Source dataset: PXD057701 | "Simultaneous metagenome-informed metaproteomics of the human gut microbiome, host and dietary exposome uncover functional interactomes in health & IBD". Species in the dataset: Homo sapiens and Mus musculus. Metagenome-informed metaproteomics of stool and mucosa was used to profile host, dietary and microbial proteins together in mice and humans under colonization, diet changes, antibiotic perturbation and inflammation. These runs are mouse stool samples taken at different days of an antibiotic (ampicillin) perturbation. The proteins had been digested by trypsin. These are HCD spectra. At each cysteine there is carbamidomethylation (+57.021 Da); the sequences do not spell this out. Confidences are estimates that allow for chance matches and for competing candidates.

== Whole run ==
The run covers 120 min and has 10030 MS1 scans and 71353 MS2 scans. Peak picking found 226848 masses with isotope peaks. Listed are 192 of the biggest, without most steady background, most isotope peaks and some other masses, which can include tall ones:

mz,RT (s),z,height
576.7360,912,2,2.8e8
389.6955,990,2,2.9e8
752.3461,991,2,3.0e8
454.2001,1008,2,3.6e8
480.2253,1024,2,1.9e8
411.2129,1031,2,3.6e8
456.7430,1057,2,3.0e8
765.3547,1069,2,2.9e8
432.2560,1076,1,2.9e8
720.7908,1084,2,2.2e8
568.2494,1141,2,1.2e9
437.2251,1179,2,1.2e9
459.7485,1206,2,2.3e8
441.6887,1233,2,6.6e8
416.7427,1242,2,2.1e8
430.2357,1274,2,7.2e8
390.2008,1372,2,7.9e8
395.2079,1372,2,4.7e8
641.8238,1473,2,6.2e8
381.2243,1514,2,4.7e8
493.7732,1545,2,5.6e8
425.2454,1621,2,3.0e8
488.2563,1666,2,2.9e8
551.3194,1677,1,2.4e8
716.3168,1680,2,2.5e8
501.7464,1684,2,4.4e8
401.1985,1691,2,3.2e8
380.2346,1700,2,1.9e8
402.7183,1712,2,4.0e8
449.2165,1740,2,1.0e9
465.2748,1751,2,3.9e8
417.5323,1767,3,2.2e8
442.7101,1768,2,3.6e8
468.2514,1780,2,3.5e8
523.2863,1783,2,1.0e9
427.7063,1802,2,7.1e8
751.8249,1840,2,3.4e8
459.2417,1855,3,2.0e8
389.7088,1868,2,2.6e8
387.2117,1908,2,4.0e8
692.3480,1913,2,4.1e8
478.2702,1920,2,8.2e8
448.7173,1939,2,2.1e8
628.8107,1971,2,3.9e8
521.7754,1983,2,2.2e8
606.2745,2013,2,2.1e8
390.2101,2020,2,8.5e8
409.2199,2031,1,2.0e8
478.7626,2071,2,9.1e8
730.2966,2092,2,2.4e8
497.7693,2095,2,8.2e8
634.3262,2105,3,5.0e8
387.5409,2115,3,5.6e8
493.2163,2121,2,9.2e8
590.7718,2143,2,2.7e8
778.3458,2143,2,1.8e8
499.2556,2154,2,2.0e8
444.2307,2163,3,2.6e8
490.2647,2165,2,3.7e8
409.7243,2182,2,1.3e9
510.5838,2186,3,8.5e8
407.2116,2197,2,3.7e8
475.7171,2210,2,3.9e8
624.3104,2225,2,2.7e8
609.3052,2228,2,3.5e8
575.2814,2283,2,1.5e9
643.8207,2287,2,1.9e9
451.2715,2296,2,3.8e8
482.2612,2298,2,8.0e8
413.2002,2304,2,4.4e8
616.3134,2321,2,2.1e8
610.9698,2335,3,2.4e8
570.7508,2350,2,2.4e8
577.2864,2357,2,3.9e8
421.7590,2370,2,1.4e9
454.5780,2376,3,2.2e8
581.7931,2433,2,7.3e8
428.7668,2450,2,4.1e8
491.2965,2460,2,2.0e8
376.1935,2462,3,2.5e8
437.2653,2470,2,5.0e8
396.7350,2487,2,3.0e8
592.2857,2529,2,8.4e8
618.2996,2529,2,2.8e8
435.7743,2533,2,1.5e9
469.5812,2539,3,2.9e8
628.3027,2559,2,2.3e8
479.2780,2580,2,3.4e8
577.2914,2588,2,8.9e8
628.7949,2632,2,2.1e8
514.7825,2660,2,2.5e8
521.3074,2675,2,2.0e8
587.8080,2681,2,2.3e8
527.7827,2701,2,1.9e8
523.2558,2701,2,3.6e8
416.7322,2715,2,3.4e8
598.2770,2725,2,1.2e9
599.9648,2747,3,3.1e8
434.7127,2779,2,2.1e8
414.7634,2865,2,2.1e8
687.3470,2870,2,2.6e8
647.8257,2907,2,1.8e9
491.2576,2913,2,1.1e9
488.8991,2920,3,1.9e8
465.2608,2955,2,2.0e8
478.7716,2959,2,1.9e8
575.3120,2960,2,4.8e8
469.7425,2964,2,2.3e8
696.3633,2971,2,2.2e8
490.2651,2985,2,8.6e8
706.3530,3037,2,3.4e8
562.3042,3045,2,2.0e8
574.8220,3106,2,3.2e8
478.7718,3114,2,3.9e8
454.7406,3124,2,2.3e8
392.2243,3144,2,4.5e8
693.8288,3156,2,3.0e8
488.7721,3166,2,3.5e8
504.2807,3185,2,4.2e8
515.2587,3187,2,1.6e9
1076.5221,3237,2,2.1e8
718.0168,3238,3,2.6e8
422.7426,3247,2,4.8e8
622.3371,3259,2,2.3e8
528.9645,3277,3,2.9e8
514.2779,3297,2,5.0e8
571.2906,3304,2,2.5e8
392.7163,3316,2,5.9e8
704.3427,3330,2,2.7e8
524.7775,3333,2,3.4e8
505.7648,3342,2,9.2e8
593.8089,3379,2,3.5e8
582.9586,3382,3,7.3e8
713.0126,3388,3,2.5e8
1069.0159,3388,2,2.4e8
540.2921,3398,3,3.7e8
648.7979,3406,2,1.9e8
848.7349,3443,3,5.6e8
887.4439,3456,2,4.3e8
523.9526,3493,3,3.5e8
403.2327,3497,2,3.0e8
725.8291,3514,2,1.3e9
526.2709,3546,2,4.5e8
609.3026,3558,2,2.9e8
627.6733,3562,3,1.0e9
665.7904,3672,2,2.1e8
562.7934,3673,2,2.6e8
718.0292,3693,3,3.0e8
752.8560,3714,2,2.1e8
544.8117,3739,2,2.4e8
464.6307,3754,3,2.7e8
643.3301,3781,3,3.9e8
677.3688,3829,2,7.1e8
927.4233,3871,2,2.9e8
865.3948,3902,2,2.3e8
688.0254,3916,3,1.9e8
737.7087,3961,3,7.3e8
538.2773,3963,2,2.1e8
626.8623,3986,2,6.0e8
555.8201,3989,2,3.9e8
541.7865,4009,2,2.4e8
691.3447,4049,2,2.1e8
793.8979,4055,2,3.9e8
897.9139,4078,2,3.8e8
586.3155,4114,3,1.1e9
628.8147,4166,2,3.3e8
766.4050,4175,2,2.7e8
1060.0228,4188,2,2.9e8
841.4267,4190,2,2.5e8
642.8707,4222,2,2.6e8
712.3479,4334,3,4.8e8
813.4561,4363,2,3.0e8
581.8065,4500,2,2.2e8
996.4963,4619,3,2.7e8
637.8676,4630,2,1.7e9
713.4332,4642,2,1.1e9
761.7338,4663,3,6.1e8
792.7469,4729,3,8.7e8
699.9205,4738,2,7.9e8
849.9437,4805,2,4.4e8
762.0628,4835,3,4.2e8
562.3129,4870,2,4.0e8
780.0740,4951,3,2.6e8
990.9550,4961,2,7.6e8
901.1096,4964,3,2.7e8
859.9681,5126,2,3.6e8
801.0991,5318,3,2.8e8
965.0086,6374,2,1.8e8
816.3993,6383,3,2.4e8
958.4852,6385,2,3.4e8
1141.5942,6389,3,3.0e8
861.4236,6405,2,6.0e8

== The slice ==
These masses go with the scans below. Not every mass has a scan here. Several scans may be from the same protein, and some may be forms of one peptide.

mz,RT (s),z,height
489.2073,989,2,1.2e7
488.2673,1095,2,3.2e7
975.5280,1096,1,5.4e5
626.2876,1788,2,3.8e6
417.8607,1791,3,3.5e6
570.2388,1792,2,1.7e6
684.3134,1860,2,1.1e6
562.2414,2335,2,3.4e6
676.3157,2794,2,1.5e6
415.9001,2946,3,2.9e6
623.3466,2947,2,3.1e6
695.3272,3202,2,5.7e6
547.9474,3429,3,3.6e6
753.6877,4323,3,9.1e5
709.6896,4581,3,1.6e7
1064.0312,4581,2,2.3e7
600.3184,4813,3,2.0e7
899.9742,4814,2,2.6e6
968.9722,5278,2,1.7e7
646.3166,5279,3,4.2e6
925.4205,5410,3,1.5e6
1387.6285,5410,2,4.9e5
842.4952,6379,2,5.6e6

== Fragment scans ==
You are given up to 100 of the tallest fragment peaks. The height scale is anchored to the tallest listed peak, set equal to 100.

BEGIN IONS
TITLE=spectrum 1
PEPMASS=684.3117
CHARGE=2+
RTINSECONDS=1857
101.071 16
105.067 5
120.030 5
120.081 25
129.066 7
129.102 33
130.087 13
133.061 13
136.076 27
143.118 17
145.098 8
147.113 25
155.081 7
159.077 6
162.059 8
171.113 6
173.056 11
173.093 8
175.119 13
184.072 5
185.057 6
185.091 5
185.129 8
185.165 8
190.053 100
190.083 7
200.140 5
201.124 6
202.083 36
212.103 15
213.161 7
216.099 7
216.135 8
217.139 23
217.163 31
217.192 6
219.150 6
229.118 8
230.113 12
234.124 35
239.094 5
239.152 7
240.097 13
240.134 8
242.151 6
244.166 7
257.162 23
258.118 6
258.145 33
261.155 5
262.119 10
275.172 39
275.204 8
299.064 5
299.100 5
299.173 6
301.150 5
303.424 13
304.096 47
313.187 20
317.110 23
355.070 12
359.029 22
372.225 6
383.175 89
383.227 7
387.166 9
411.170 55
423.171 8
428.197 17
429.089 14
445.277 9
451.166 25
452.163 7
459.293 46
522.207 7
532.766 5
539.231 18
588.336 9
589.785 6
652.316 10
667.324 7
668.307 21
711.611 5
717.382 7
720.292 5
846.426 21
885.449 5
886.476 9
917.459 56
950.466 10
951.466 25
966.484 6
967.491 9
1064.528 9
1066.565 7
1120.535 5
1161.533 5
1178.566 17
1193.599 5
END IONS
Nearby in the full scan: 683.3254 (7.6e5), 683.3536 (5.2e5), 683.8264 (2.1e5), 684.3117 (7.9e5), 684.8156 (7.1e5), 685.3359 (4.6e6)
Candidate: [Acetyl]-M[Oxidation]NFAEEEPSKK 0.99
From: Glutamyl aminopeptidase (Enpep, P16406, Mus musculus)
Identified fragments: F immonium (120.081), y1-H2O (129.102), y1-NH3 (130.087), y1 (147.113), a1 (162.059), b1 (190.053), b2-CH4SO (240.097), y2 (275.204), b2 (304.096), int(PSK) (313.187), b3-CH4SO (387.166), a3 (423.171), b3 (451.166), y4 (459.293), b4 (522.207), y9++ (532.766), y5 (588.336), y10++ (589.785), parent-CH4SO++ (652.316), y6 (717.382), y7 (846.426), y8 (917.459), y9 (1064.528), y10-NH3 (1161.533), y10 (1178.566)

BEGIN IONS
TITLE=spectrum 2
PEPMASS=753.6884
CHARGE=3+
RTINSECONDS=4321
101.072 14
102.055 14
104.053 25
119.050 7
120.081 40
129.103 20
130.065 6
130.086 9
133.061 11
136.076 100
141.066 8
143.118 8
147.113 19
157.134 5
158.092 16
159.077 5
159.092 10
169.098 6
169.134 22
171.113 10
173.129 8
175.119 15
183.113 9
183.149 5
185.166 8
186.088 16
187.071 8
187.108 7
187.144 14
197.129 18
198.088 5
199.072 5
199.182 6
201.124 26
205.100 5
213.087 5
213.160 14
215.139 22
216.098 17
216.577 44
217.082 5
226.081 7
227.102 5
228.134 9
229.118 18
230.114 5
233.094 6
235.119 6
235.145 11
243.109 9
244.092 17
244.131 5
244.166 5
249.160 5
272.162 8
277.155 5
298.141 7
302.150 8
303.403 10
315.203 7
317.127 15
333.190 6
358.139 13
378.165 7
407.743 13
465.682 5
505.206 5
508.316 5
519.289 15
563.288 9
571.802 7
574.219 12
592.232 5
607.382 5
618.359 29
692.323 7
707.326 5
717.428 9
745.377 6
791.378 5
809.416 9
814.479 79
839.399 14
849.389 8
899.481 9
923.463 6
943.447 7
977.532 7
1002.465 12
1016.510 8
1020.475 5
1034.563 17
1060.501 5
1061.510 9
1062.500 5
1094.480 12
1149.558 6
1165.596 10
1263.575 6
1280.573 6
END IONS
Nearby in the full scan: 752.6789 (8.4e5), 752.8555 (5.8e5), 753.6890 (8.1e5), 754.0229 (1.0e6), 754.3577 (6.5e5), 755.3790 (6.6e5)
Candidate: EVM[Oxidation]DTWTSQMGYPVVTVSGR 0.99
From: Glutamyl aminopeptidase (Enpep, P16406, Mus musculus)
Identified fragments: Q immonium (101.072), a1 (102.055), M immonium (104.053), Y immonium (136.076), y1-NH3 (158.092), W immonium (159.092), y1 (175.119), a2 (201.124), b2 (229.118), int(VSG) (244.131), y3-NH3 (302.150), int(QMG) (317.127), b3-H2O (358.139), y8++ (407.743), y5 (519.289), b5-H2O (574.219), b5 (592.232), y6 (618.359), y7 (717.428), y8 (814.479), y9 (977.532), y10 (1034.563), y11 (1165.596)

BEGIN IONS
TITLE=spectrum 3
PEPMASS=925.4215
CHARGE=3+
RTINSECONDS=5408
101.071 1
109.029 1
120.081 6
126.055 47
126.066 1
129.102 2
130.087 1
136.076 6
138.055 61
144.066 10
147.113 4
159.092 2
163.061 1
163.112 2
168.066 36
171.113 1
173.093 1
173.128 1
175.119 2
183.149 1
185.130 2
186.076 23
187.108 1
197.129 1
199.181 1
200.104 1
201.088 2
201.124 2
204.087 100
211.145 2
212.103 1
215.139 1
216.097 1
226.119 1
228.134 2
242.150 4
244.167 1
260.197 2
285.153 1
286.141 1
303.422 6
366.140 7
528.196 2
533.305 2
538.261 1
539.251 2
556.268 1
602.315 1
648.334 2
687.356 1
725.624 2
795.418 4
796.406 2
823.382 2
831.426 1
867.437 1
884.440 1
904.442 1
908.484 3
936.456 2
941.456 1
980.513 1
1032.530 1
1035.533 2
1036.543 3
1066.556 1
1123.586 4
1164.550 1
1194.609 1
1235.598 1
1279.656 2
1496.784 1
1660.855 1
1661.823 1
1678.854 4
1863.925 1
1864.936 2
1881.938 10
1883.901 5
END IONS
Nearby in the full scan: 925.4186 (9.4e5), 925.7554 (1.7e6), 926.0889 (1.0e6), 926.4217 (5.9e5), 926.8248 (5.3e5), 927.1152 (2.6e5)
Candidate: EALGN[Glycan:HexNAc3Hex3]ASQLFDSWLK 0.90
From: Glutamyl aminopeptidase (Enpep, P16406, Mus musculus)
Identified fragments: Q immonium (101.071), F immonium (120.081), y1-H2O (129.102), y1-NH3 (130.087), HexNAc fragment (138.055), HexNAc fragment (144.066), y1 (147.113), W immonium (159.092), HexNAc-2H2O (168.066), int(LG) (171.113), a2 (173.093), int(AL) (185.130), HexNAc-H2O (186.076), b2 (201.088), HexNAc (204.087), int(SQ) (216.097), int(QL) (242.150), y2 (260.197), int(LGN) (285.153), HexHexNAc (366.140), Hex2HexNAc (528.196), y4 (533.305), b6-H2O (538.261), b6-NH3 (539.251), b6 (556.268), y5 (648.334), y6 (795.418), b9-NH3 (867.437), b9 (884.440), y7 (908.484), Y1++ (941.456), y8 (1036.543), y9 (1123.586), y10 (1194.609), Y0 (1678.854), Y1 (1881.938)

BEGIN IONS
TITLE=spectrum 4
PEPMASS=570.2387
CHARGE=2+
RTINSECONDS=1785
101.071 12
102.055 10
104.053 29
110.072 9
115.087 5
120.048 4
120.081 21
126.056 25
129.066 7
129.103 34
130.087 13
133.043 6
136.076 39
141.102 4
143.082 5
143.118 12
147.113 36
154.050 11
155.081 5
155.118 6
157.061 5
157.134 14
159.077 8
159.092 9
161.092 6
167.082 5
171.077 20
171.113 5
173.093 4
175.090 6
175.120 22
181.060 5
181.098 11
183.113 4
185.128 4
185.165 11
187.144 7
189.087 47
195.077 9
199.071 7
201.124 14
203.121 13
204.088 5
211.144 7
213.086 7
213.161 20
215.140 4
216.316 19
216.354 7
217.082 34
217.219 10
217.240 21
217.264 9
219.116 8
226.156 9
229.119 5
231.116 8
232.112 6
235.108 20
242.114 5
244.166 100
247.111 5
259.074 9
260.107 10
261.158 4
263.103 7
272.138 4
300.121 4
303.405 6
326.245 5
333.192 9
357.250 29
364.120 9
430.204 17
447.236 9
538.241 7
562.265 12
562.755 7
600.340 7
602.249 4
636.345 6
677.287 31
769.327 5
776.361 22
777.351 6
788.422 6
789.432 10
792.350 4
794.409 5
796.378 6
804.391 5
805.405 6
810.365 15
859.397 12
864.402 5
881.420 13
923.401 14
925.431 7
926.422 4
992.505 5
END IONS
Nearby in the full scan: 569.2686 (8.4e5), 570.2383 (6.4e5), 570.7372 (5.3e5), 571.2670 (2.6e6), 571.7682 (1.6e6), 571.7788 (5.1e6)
Candidate: SEM[Oxidation]VDDNWK 0.99
From: Glutamyl aminopeptidase (Enpep, P16406, Mus musculus)
Identified fragments: E immonium (102.055), M immonium (104.053), y1-H2O (129.103), y1-NH3 (130.087), y1 (147.113), W immonium (159.092), a2 (189.087), b2-H2O (199.071), b2 (217.082), b3-CH4SO (300.121), y2 (333.192), b3 (364.120), y3-NH3 (430.204), y3 (447.236), parent-CH4SO++ (538.241), y4 (562.265), y5 (677.287), y6 (776.361), y7-CH4SO (859.397), y7 (923.401)

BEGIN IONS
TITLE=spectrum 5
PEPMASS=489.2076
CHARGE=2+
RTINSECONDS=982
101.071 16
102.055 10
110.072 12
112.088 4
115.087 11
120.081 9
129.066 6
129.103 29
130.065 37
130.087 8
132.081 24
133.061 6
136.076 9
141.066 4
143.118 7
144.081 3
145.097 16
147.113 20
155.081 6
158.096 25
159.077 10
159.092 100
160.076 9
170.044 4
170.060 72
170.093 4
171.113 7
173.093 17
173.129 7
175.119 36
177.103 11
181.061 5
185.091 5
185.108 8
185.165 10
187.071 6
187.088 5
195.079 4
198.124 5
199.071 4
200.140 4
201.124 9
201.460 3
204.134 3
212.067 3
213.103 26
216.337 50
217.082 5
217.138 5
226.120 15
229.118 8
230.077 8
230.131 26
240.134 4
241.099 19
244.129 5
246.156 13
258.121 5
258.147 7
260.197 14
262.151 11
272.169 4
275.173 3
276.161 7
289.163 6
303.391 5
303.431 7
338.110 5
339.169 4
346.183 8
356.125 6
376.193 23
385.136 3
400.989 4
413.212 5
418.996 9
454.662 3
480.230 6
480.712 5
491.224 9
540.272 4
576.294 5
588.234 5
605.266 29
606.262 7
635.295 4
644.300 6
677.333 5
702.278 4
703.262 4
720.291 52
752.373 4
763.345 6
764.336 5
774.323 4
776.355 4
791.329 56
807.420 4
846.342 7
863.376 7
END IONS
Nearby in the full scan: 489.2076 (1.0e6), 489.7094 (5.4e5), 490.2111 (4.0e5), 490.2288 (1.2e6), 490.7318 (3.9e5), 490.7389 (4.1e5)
Candidate: WADNDNSR 0.99
From: Glutamyl aminopeptidase (Enpep, P16406, Mus musculus)
Identified fragments: R-NH3 immonium (112.088), W immonium (159.092), y1 (175.119), a2 (230.131), b2 (258.121), y2 (262.151), y3 (376.193), y4 (491.224), y5-NH3 (588.234), y5 (605.266), y6-H2O (702.278), y6-NH3 (703.262), y6 (720.291), y7 (791.329)

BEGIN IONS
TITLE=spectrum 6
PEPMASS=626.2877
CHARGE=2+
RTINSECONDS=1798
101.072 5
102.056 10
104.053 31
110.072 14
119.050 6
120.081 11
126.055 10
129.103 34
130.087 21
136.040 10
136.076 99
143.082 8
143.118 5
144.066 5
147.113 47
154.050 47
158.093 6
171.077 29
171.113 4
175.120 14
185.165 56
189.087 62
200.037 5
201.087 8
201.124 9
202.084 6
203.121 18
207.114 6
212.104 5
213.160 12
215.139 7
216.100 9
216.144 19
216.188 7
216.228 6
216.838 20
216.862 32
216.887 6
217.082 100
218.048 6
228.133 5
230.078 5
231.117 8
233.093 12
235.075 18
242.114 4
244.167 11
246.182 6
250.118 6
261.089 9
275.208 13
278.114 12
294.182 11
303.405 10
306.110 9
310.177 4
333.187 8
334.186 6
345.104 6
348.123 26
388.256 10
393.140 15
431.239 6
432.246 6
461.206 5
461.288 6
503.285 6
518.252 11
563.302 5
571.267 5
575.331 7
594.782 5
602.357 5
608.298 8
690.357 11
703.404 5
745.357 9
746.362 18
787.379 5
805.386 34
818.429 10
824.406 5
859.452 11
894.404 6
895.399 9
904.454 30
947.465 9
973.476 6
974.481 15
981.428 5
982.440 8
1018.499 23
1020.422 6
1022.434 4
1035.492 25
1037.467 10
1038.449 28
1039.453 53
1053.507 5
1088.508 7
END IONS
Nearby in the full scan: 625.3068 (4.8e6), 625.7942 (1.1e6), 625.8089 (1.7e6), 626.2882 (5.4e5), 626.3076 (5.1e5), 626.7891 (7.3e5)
Compared with scan 4, this peptide measures about 112.10 Da heavier. The peaks in common include scan 4's b2 and y1. Moved by the same mass: scan 4's y7 to 1035.492 (y8 here).
Candidate: SEMVDDNWKK 0.99
From: Glutamyl aminopeptidase (Enpep, P16406, Mus musculus)
Identified fragments: E immonium (102.056), M immonium (104.053), y1-H2O (129.103), y1-NH3 (130.087), y1 (147.113), a2 (189.087), b2 (217.082), y2 (275.208), int(DDN) (345.104), b3 (348.123), y3 (461.288), y8++ (518.252), y4 (575.331), y5 (690.357), y6-H2O (787.379), y6 (805.386), y7 (904.454), y8 (1035.492)

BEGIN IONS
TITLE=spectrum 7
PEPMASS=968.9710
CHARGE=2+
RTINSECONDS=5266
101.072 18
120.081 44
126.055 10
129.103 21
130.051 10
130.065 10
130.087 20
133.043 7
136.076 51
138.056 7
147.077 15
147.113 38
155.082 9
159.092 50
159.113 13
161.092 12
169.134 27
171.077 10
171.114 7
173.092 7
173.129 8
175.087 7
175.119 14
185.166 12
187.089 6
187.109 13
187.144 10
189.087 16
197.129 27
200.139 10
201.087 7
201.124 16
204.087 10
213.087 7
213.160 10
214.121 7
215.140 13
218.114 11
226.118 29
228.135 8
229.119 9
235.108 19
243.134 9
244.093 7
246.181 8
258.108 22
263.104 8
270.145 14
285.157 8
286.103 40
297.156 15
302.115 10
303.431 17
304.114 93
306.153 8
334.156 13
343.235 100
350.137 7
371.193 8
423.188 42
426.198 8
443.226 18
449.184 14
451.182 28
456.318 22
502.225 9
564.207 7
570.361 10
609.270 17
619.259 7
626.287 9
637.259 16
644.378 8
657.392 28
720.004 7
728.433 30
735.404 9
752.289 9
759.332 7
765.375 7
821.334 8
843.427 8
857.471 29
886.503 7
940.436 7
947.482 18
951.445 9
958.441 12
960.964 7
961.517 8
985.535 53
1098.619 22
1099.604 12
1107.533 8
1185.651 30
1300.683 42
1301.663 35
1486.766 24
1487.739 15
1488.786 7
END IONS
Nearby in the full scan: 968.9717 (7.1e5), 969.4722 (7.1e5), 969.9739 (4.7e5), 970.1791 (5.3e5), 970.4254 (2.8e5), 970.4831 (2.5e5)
Candidate: TSDFWDSLQEASNLPVK 0.99
From: Glutamyl aminopeptidase (Enpep, P16406, Mus musculus)
Identified fragments: Q immonium (101.072), F immonium (120.081), y1-H2O (129.103), y1-NH3 (130.087), y1 (147.113), W immonium (159.092), a2 (161.092), int(PV-CO) (169.134), b2-H2O (171.077), int(EA-CO) (173.092), int(SL-CO) (173.129), b2 (189.087), int(PV) (197.129), int(NL-CO) (200.139), int(EA) (201.087), int(SL) (201.124), int(NL) (228.135), int(DF-CO) (235.108), y2 (246.181), int(QE) (258.108), int(DF) (263.104), b3-H2O (286.103), int(WD) (302.115), b3 (304.114), int(FW) (334.156), y3 (343.235), int(SDF) (350.137), int(LQE) (371.193), a4 (423.188), int(DFW) (449.184), b4 (451.182), y4 (456.318), int(DFWD) (564.207), y5 (570.361), a5 (609.270), b5-H2O (619.259), b5 (637.259), y6 (657.392), y7 (728.433), b6 (752.289), y8 (857.471), y9 (985.535), y10 (1098.619), y11 (1185.651), y12 (1300.683), y13 (1486.766)

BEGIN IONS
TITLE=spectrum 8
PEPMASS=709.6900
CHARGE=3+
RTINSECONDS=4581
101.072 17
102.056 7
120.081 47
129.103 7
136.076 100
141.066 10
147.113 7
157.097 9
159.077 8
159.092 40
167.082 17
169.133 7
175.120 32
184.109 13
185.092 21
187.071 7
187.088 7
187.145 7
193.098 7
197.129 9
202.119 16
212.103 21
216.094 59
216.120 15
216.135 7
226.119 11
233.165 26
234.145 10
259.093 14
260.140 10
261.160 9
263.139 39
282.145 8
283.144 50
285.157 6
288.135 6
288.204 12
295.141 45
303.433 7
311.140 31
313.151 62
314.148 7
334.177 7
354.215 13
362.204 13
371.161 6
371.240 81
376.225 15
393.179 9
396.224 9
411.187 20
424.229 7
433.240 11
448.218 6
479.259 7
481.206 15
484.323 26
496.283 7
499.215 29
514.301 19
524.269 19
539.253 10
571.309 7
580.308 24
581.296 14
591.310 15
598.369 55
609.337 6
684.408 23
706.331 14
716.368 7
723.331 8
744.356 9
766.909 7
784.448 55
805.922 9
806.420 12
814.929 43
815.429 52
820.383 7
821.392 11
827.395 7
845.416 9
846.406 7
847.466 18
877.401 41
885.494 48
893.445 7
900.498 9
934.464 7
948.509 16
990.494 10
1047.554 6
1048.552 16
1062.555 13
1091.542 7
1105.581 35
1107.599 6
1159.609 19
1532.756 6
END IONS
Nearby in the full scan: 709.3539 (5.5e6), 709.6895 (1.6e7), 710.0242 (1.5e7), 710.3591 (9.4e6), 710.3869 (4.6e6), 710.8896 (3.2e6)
Candidate: ADPSQPPSELGYTWNIPVR 0.99
From: Glutamyl aminopeptidase (Enpep, P16406, Mus musculus)
Identified fragments: Q immonium (101.072), E immonium (102.056), Y immonium (136.076), a2 (159.077), W immonium (159.092), y1 (175.120), b2 (187.071), int(PPS) (282.145), int(PSQ-H2O) (295.141), int(PSQ) (313.151), int(LGY) (334.177), y3-NH3 (354.215), b4 (371.161), y3 (371.240), int(PPSE) (411.187), b5-H2O (481.206), y4 (484.323), b5 (499.215), int(PPSEL) (524.269), int(PPSELG) (581.296), y5 (598.369), y6 (784.448), y14-H2O++ (805.922), y14-NH3++ (806.420), y14++ (814.929), y14++ isotope (815.429), y7 (885.494), y8 (1048.552), y9 (1105.581)

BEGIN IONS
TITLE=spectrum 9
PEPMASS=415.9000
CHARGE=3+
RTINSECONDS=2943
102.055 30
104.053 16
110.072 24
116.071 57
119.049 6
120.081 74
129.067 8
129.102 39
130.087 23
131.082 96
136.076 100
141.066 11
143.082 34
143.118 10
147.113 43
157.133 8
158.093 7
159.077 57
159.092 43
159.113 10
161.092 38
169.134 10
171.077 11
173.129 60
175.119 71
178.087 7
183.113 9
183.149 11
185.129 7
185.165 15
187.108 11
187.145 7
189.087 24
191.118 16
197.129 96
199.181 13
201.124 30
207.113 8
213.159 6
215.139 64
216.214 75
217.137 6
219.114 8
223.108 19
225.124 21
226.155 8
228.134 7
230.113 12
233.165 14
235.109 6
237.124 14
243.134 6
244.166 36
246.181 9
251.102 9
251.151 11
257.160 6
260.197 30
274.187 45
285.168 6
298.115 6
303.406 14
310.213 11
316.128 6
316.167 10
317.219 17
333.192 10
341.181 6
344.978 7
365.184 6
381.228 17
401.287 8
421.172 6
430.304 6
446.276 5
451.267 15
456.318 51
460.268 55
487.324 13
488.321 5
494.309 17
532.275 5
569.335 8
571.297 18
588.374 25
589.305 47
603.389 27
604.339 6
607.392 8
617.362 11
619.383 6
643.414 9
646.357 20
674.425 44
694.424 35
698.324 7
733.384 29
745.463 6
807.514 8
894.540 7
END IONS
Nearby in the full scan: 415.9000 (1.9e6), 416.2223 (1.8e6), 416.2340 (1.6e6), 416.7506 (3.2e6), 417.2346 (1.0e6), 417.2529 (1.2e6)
Candidate: STYSISIIHPK 0.99
From: Glutamyl aminopeptidase (Enpep, P16406, Mus musculus)
Identified fragments: H immonium (110.072), y1-H2O (129.102), y1-NH3 (130.087), Y immonium (136.076), y1 (147.113), a2 (161.092), b2-H2O (171.077), b2 (189.087), y3++ (191.118), y2-H2O (226.155), y2 (244.166), y3 (381.228), b4-H2O (421.172), y4 (494.309), y5 (607.392), y6 (694.424), y7 (807.514), y8 (894.540)

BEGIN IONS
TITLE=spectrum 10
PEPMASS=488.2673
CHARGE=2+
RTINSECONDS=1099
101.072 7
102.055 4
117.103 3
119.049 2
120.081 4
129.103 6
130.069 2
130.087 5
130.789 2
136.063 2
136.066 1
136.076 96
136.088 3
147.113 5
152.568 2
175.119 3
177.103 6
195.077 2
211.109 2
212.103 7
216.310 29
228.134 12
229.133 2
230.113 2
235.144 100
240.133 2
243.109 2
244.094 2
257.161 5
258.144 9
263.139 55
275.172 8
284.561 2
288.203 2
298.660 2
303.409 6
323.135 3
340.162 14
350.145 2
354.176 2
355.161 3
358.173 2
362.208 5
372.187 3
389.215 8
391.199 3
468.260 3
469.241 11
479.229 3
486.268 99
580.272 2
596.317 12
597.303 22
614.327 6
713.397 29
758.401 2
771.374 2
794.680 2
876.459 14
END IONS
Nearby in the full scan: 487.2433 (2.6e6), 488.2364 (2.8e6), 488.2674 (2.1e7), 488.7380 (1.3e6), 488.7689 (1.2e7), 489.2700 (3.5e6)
Candidate: VYVQPNQK 0.99
From: Glutamyl aminopeptidase (Enpep, P16406, Mus musculus)
Identified fragments: Q immonium (101.072), y1-H2O (129.103), y1-NH3 (130.087), Y immonium (136.076), y1 (147.113), int(PN) (212.103), int(VQ) (228.134), a2 (235.144), int(NQ) (243.109), y2-H2O (257.161), y2-NH3 (258.144), b2 (263.139), y2 (275.172), int(QPN) (340.162), b3 (362.208), y3-NH3 (372.187), y3 (389.215), int(YVQ) (391.199), y4-H2O (468.260), y4-NH3 (469.241), y4 (486.268), y5-NH3 (597.303), y5 (614.327), y6 (713.397), y7 (876.459)

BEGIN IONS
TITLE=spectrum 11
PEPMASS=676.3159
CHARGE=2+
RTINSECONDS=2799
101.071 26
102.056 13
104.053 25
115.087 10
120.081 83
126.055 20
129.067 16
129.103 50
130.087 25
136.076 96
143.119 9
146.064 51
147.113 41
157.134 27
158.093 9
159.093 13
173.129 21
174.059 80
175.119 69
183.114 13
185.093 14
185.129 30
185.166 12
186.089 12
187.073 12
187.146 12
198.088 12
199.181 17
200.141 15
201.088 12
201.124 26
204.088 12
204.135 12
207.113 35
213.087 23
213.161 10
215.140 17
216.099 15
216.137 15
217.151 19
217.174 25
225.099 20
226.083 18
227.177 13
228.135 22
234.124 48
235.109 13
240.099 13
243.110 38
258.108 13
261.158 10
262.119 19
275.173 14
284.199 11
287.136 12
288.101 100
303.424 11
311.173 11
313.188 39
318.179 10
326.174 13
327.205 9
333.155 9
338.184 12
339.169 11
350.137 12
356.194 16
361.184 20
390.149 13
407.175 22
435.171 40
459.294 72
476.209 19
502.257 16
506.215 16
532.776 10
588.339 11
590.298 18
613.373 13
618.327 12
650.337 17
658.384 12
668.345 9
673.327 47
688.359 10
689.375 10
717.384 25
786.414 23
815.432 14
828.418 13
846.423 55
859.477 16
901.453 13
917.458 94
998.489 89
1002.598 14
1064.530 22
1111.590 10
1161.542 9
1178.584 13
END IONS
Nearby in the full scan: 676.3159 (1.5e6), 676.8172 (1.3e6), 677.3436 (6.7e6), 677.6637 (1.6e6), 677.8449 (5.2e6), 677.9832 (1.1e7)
Against scan 1, this peptide measures about 15.99 Da lighter. Recurring here: scan 1's y4, y5, y6, y7, y8, y9, y9++ and y10. Moved by the same mass: scan 1's b1 to 174.059, b2 to 288.101, b3 to 435.171, b4 to 506.215.
Candidate: [Acetyl]-MNFAEEEPSKK 0.99
From: Glutamyl aminopeptidase (Enpep, P16406, Mus musculus)
Identified fragments: E immonium (102.056), M immonium (104.053), F immonium (120.081), y1-H2O (129.103), y1-NH3 (130.087), a1 (146.064), y1 (147.113), b1 (174.059), b2 (288.101), int(PSK) (313.188), int(NFA) (333.155), a3 (407.175), b3 (435.171), y4 (459.294), b4 (506.215), y9++ (532.776), y5 (588.339), y6 (717.384), y7-H2O (828.418), y7 (846.423), y8 (917.458), y9 (1064.530), y10-NH3 (1161.542), y10 (1178.584)

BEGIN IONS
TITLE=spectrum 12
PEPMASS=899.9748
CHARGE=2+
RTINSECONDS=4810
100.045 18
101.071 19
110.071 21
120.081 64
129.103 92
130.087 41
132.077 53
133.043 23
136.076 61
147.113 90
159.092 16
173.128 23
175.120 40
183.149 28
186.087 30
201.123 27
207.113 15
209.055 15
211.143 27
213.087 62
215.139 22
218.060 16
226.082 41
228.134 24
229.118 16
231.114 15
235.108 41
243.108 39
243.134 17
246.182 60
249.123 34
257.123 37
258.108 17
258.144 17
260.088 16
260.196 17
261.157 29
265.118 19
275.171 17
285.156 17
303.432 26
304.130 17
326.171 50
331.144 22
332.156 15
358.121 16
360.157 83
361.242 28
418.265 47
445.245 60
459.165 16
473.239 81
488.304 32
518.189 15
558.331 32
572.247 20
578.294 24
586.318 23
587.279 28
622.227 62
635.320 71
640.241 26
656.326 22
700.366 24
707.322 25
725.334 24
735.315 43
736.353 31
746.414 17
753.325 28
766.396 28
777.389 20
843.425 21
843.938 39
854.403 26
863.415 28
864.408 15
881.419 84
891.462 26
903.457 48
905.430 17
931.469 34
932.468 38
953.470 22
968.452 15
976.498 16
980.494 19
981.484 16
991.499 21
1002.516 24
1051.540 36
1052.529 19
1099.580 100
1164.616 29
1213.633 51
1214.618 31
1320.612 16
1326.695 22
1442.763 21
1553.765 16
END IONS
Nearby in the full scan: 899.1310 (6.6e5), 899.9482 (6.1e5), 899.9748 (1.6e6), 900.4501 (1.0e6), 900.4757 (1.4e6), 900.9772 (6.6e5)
Candidate: LPDFINPVHYDLEVK 0.99
From: Glutamyl aminopeptidase (Enpep, P16406, Mus musculus)
Identified fragments: H immonium (110.071), F immonium (120.081), y1-H2O (129.103), y1-NH3 (130.087), Y immonium (136.076), y1 (147.113), a2 (183.149), b2 (211.143), y2 (246.182), b3 (326.171), int(PDF) (360.157), a4 (445.245), b4 (473.239), y4 (488.304), a5 (558.331), b5 (586.318), int(PDFIN) (587.279), b11++ (656.326), b6 (700.366), y6 (766.396), b13++ (777.389), y14++ (843.425), parent-NH3++ (891.462), y7 (903.457), y8 (1002.516), y9 (1099.580), y10 (1213.633), y11 (1326.695), b13 (1553.765)

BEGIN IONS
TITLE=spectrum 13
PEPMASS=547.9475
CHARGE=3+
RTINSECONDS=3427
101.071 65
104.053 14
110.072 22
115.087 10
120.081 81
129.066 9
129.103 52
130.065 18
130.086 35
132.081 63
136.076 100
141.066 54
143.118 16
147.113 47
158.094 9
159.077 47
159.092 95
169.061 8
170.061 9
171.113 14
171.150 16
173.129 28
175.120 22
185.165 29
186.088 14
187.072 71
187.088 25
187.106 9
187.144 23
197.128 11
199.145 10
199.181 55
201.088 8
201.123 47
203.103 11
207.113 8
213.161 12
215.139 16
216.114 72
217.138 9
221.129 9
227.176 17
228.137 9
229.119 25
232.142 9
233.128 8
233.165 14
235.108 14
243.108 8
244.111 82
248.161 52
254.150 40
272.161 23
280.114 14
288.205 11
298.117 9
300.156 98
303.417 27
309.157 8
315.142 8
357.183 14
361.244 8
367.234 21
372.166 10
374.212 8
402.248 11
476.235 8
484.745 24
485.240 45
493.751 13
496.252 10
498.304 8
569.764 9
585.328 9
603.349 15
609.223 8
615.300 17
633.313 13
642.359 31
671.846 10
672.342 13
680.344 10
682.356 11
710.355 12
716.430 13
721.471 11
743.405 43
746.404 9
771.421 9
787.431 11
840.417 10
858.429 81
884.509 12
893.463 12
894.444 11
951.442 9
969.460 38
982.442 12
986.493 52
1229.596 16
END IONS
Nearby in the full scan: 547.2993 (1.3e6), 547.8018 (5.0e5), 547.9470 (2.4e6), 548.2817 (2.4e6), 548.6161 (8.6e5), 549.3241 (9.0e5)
Candidate: ADLLGWQDTGSHITK 0.99
From: Glutamyl aminopeptidase (Enpep, P16406, Mus musculus)
Identified fragments: Q immonium (101.071), H immonium (110.072), y1-H2O (129.103), y1-NH3 (130.086), y1 (147.113), a2 (159.077), W immonium (159.092), b2-H2O (169.061), b2 (187.072), y2 (248.161), a3 (272.161), b3 (300.156), y3 (361.244), int(GWQ) (372.166), y9-H2O++ (484.745), y9-NH3++ (485.240), y9++ (493.751), y4 (498.304), y11++ (615.300), y6 (642.359), y12++ (671.846), y12++ isotope (672.342), y7 (743.405), y8-H2O (840.417), y8 (858.429), y9-NH3 (969.460), y9 (986.493), y11 (1229.596)

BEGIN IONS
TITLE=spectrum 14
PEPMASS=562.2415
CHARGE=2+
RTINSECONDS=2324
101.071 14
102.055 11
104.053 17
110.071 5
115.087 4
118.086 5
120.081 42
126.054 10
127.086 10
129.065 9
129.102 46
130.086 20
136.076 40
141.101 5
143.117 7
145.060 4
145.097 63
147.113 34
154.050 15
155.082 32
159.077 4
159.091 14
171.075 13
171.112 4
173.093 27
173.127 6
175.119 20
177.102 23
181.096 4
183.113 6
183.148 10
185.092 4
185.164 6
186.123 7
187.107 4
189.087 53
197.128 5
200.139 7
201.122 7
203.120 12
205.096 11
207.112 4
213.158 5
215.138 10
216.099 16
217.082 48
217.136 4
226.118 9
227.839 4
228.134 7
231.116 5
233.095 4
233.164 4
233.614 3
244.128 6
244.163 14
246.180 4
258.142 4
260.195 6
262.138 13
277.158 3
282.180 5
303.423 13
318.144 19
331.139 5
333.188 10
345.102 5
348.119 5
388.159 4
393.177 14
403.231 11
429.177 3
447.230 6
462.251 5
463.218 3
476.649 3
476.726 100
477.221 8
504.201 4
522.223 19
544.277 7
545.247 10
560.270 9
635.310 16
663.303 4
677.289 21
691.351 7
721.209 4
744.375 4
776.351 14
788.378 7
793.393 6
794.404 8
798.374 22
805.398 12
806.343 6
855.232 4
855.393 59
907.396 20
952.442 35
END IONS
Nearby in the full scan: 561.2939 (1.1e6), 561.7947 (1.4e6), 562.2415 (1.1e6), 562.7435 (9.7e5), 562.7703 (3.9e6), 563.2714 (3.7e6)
Relative to scan 4, this peptide measures about 15.99 Da lighter. Shared peaks include scan 4's b2, y1, y2, y3, y5 and y6. Moved by the same mass: scan 4's b3 to 348.119, y7 to 907.396.
Candidate: SEMVDDNWK 0.99
From: Glutamyl aminopeptidase (Enpep, P16406, Mus musculus)
Identified fragments: E immonium (102.055), M immonium (104.053), y1-H2O (129.102), y1-NH3 (130.086), y1 (147.113), W immonium (159.091), a2 (189.087), b2 (217.082), y2 (333.188), b3 (348.119), b4-H2O (429.177), y3 (447.230), y5 (677.289), y6 (776.351), y7 (907.396)

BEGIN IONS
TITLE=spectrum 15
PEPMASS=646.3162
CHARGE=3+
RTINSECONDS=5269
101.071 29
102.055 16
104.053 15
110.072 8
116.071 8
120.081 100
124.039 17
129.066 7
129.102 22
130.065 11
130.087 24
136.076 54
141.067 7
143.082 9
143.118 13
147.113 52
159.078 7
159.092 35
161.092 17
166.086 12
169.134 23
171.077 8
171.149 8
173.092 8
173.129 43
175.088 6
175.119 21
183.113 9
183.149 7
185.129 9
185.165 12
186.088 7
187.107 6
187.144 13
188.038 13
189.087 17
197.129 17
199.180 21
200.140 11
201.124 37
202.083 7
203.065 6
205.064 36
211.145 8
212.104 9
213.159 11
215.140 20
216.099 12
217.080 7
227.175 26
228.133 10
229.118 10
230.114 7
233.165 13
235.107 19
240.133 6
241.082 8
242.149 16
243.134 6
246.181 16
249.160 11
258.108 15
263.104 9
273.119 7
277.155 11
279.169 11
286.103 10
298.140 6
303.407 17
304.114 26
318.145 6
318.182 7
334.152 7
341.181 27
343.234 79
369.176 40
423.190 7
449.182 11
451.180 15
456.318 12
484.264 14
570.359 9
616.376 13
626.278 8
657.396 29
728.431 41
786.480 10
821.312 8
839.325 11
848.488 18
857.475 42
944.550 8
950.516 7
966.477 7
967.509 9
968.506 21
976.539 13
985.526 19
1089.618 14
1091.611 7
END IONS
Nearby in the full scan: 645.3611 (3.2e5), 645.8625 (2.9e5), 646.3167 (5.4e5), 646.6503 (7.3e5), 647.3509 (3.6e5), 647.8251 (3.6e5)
The same neutral mass as scan 7, in a different charge state and at about the same time. Shared peaks include that scan's y2, y3, y4, y5, y6, y7, y8 and y9.
Candidate: TSDFWDSLQEASNLPVK 0.99
From: Glutamyl aminopeptidase (Enpep, P16406, Mus musculus)
Identified fragments: Q immonium (101.071), E immonium (102.055), F immonium (120.081), y1-H2O (129.102), y1-NH3 (130.087), y1 (147.113), W immonium (159.092), a2 (161.092), b2-H2O (171.077), b2 (189.087), y2 (246.181), int(ASN) (273.119), b3-H2O (286.103), b3 (304.114), y3 (343.234), a4 (423.190), int(DFW) (449.182), b4 (451.180), y4 (456.318), y9-H2O++ (484.264), y5 (570.359), y6 (657.396), y7 (728.431), b7-H2O (821.312), b7 (839.325), y8 (857.475), y9-NH3 (968.506), y9 (985.526)

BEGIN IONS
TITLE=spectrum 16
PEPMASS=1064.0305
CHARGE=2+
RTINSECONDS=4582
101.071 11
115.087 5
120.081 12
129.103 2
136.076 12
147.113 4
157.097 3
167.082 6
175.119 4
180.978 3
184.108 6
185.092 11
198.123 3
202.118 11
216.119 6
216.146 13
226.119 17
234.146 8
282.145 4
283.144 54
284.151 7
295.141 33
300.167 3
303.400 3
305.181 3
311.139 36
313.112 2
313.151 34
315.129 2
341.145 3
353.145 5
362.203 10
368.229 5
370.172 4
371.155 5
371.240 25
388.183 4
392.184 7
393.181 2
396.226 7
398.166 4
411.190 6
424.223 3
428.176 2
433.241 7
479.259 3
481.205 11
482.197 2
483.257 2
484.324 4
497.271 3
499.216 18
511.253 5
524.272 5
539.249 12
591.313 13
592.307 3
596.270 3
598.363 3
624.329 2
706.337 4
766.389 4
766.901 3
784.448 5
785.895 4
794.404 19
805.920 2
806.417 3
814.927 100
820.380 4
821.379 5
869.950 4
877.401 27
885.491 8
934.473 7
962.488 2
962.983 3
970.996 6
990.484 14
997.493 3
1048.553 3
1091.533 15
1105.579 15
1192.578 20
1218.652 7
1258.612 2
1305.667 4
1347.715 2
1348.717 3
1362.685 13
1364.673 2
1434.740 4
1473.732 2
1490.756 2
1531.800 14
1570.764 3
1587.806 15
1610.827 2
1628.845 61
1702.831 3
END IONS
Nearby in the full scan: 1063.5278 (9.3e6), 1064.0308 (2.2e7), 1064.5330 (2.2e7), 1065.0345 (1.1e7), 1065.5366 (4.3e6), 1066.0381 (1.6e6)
Same neutral mass as scan 8, in a different charge state and at about the same time. Recurring here: that scan's y3, y4, y5, y6, y7, y8, y9 and y14++.
Candidate: ADPSQPPSELGYTWNIPVR 0.99
From: Glutamyl aminopeptidase (Enpep, P16406, Mus musculus)
Identified fragments: Q immonium (101.071), Y immonium (136.076), y1 (175.119), int(PPS) (282.145), int(PSQ-H2O) (295.141), int(PSQ) (313.151), b4-H2O (353.145), b4 (371.155), y3 (371.240), int(PPSE) (411.190), int(DPSQ) (428.176), b5-H2O (481.205), y4 (484.324), b5 (499.216), int(PPSEL) (524.272), b6 (596.270), y5 (598.363), y13++ (766.389), y6 (784.448), y14-H2O++ (805.920), y14-NH3++ (806.417), y14++ (814.927), y15-H2O++ (869.950), y7 (885.491), y17-NH3++ (962.488), y17-NH3++ isotope (962.983), y17++ (970.996), y8 (1048.553), y9 (1105.579), y10 (1218.652), y11 (1347.715), y11 isotope (1348.717), y12 (1434.740), y13 (1531.800), y14-H2O (1610.827), y14 (1628.845)

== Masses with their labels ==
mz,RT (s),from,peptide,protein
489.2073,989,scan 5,WADNDNSR,Enpep
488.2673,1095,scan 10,VYVQPNQK,Enpep
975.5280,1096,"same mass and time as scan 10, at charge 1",VYVQPNQK,Enpep
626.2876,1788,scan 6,SEMVDDNWKK,Enpep
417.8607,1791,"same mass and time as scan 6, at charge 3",SEMVDDNWKK,Enpep
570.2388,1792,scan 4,SEM[Oxidation]VDDNWK,Enpep
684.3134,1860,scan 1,[Acetyl]-M[Oxidation]NFAEEEPSKK,Enpep
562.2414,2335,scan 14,SEMVDDNWK,Enpep
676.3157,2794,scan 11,[Acetyl]-MNFAEEEPSKK,Enpep
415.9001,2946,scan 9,STYSISIIHPK,Enpep
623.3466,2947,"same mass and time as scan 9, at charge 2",STYSISIIHPK,Enpep
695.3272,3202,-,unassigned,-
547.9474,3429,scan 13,ADLLGWQDTGSHITK,Enpep
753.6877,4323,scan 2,EVM[Oxidation]DTWTSQMGYPVVTVSGR,Enpep
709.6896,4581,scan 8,ADPSQPPSELGYTWNIPVR,Enpep
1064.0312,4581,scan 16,ADPSQPPSELGYTWNIPVR,Enpep
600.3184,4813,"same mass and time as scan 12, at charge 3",LPDFINPVHYDLEVK,Enpep
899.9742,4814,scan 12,LPDFINPVHYDLEVK,Enpep
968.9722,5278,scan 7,TSDFWDSLQEASNLPVK,Enpep
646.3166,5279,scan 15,TSDFWDSLQEASNLPVK,Enpep
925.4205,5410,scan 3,EALGN[Glycan:HexNAc3Hex3]ASQLFDSWLK,Enpep
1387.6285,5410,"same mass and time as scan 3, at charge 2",EALGN[Glycan:HexNAc3Hex3]ASQLFDSWLK,Enpep
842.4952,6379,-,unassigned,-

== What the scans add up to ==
- Scans 1, 2, 3, 4, 5, 6, 7, 8, 9, 10, 11, 12, 13, 14, 15 and 16: 12 peptides of Glutamyl aminopeptidase (Enpep, P16406, Mus musculus). These scans cover residues 1-11, 85-99, 233-243, 256-265, 301-308, 508-544, 558-584, 719-733 and 750-764 of its 945 residues.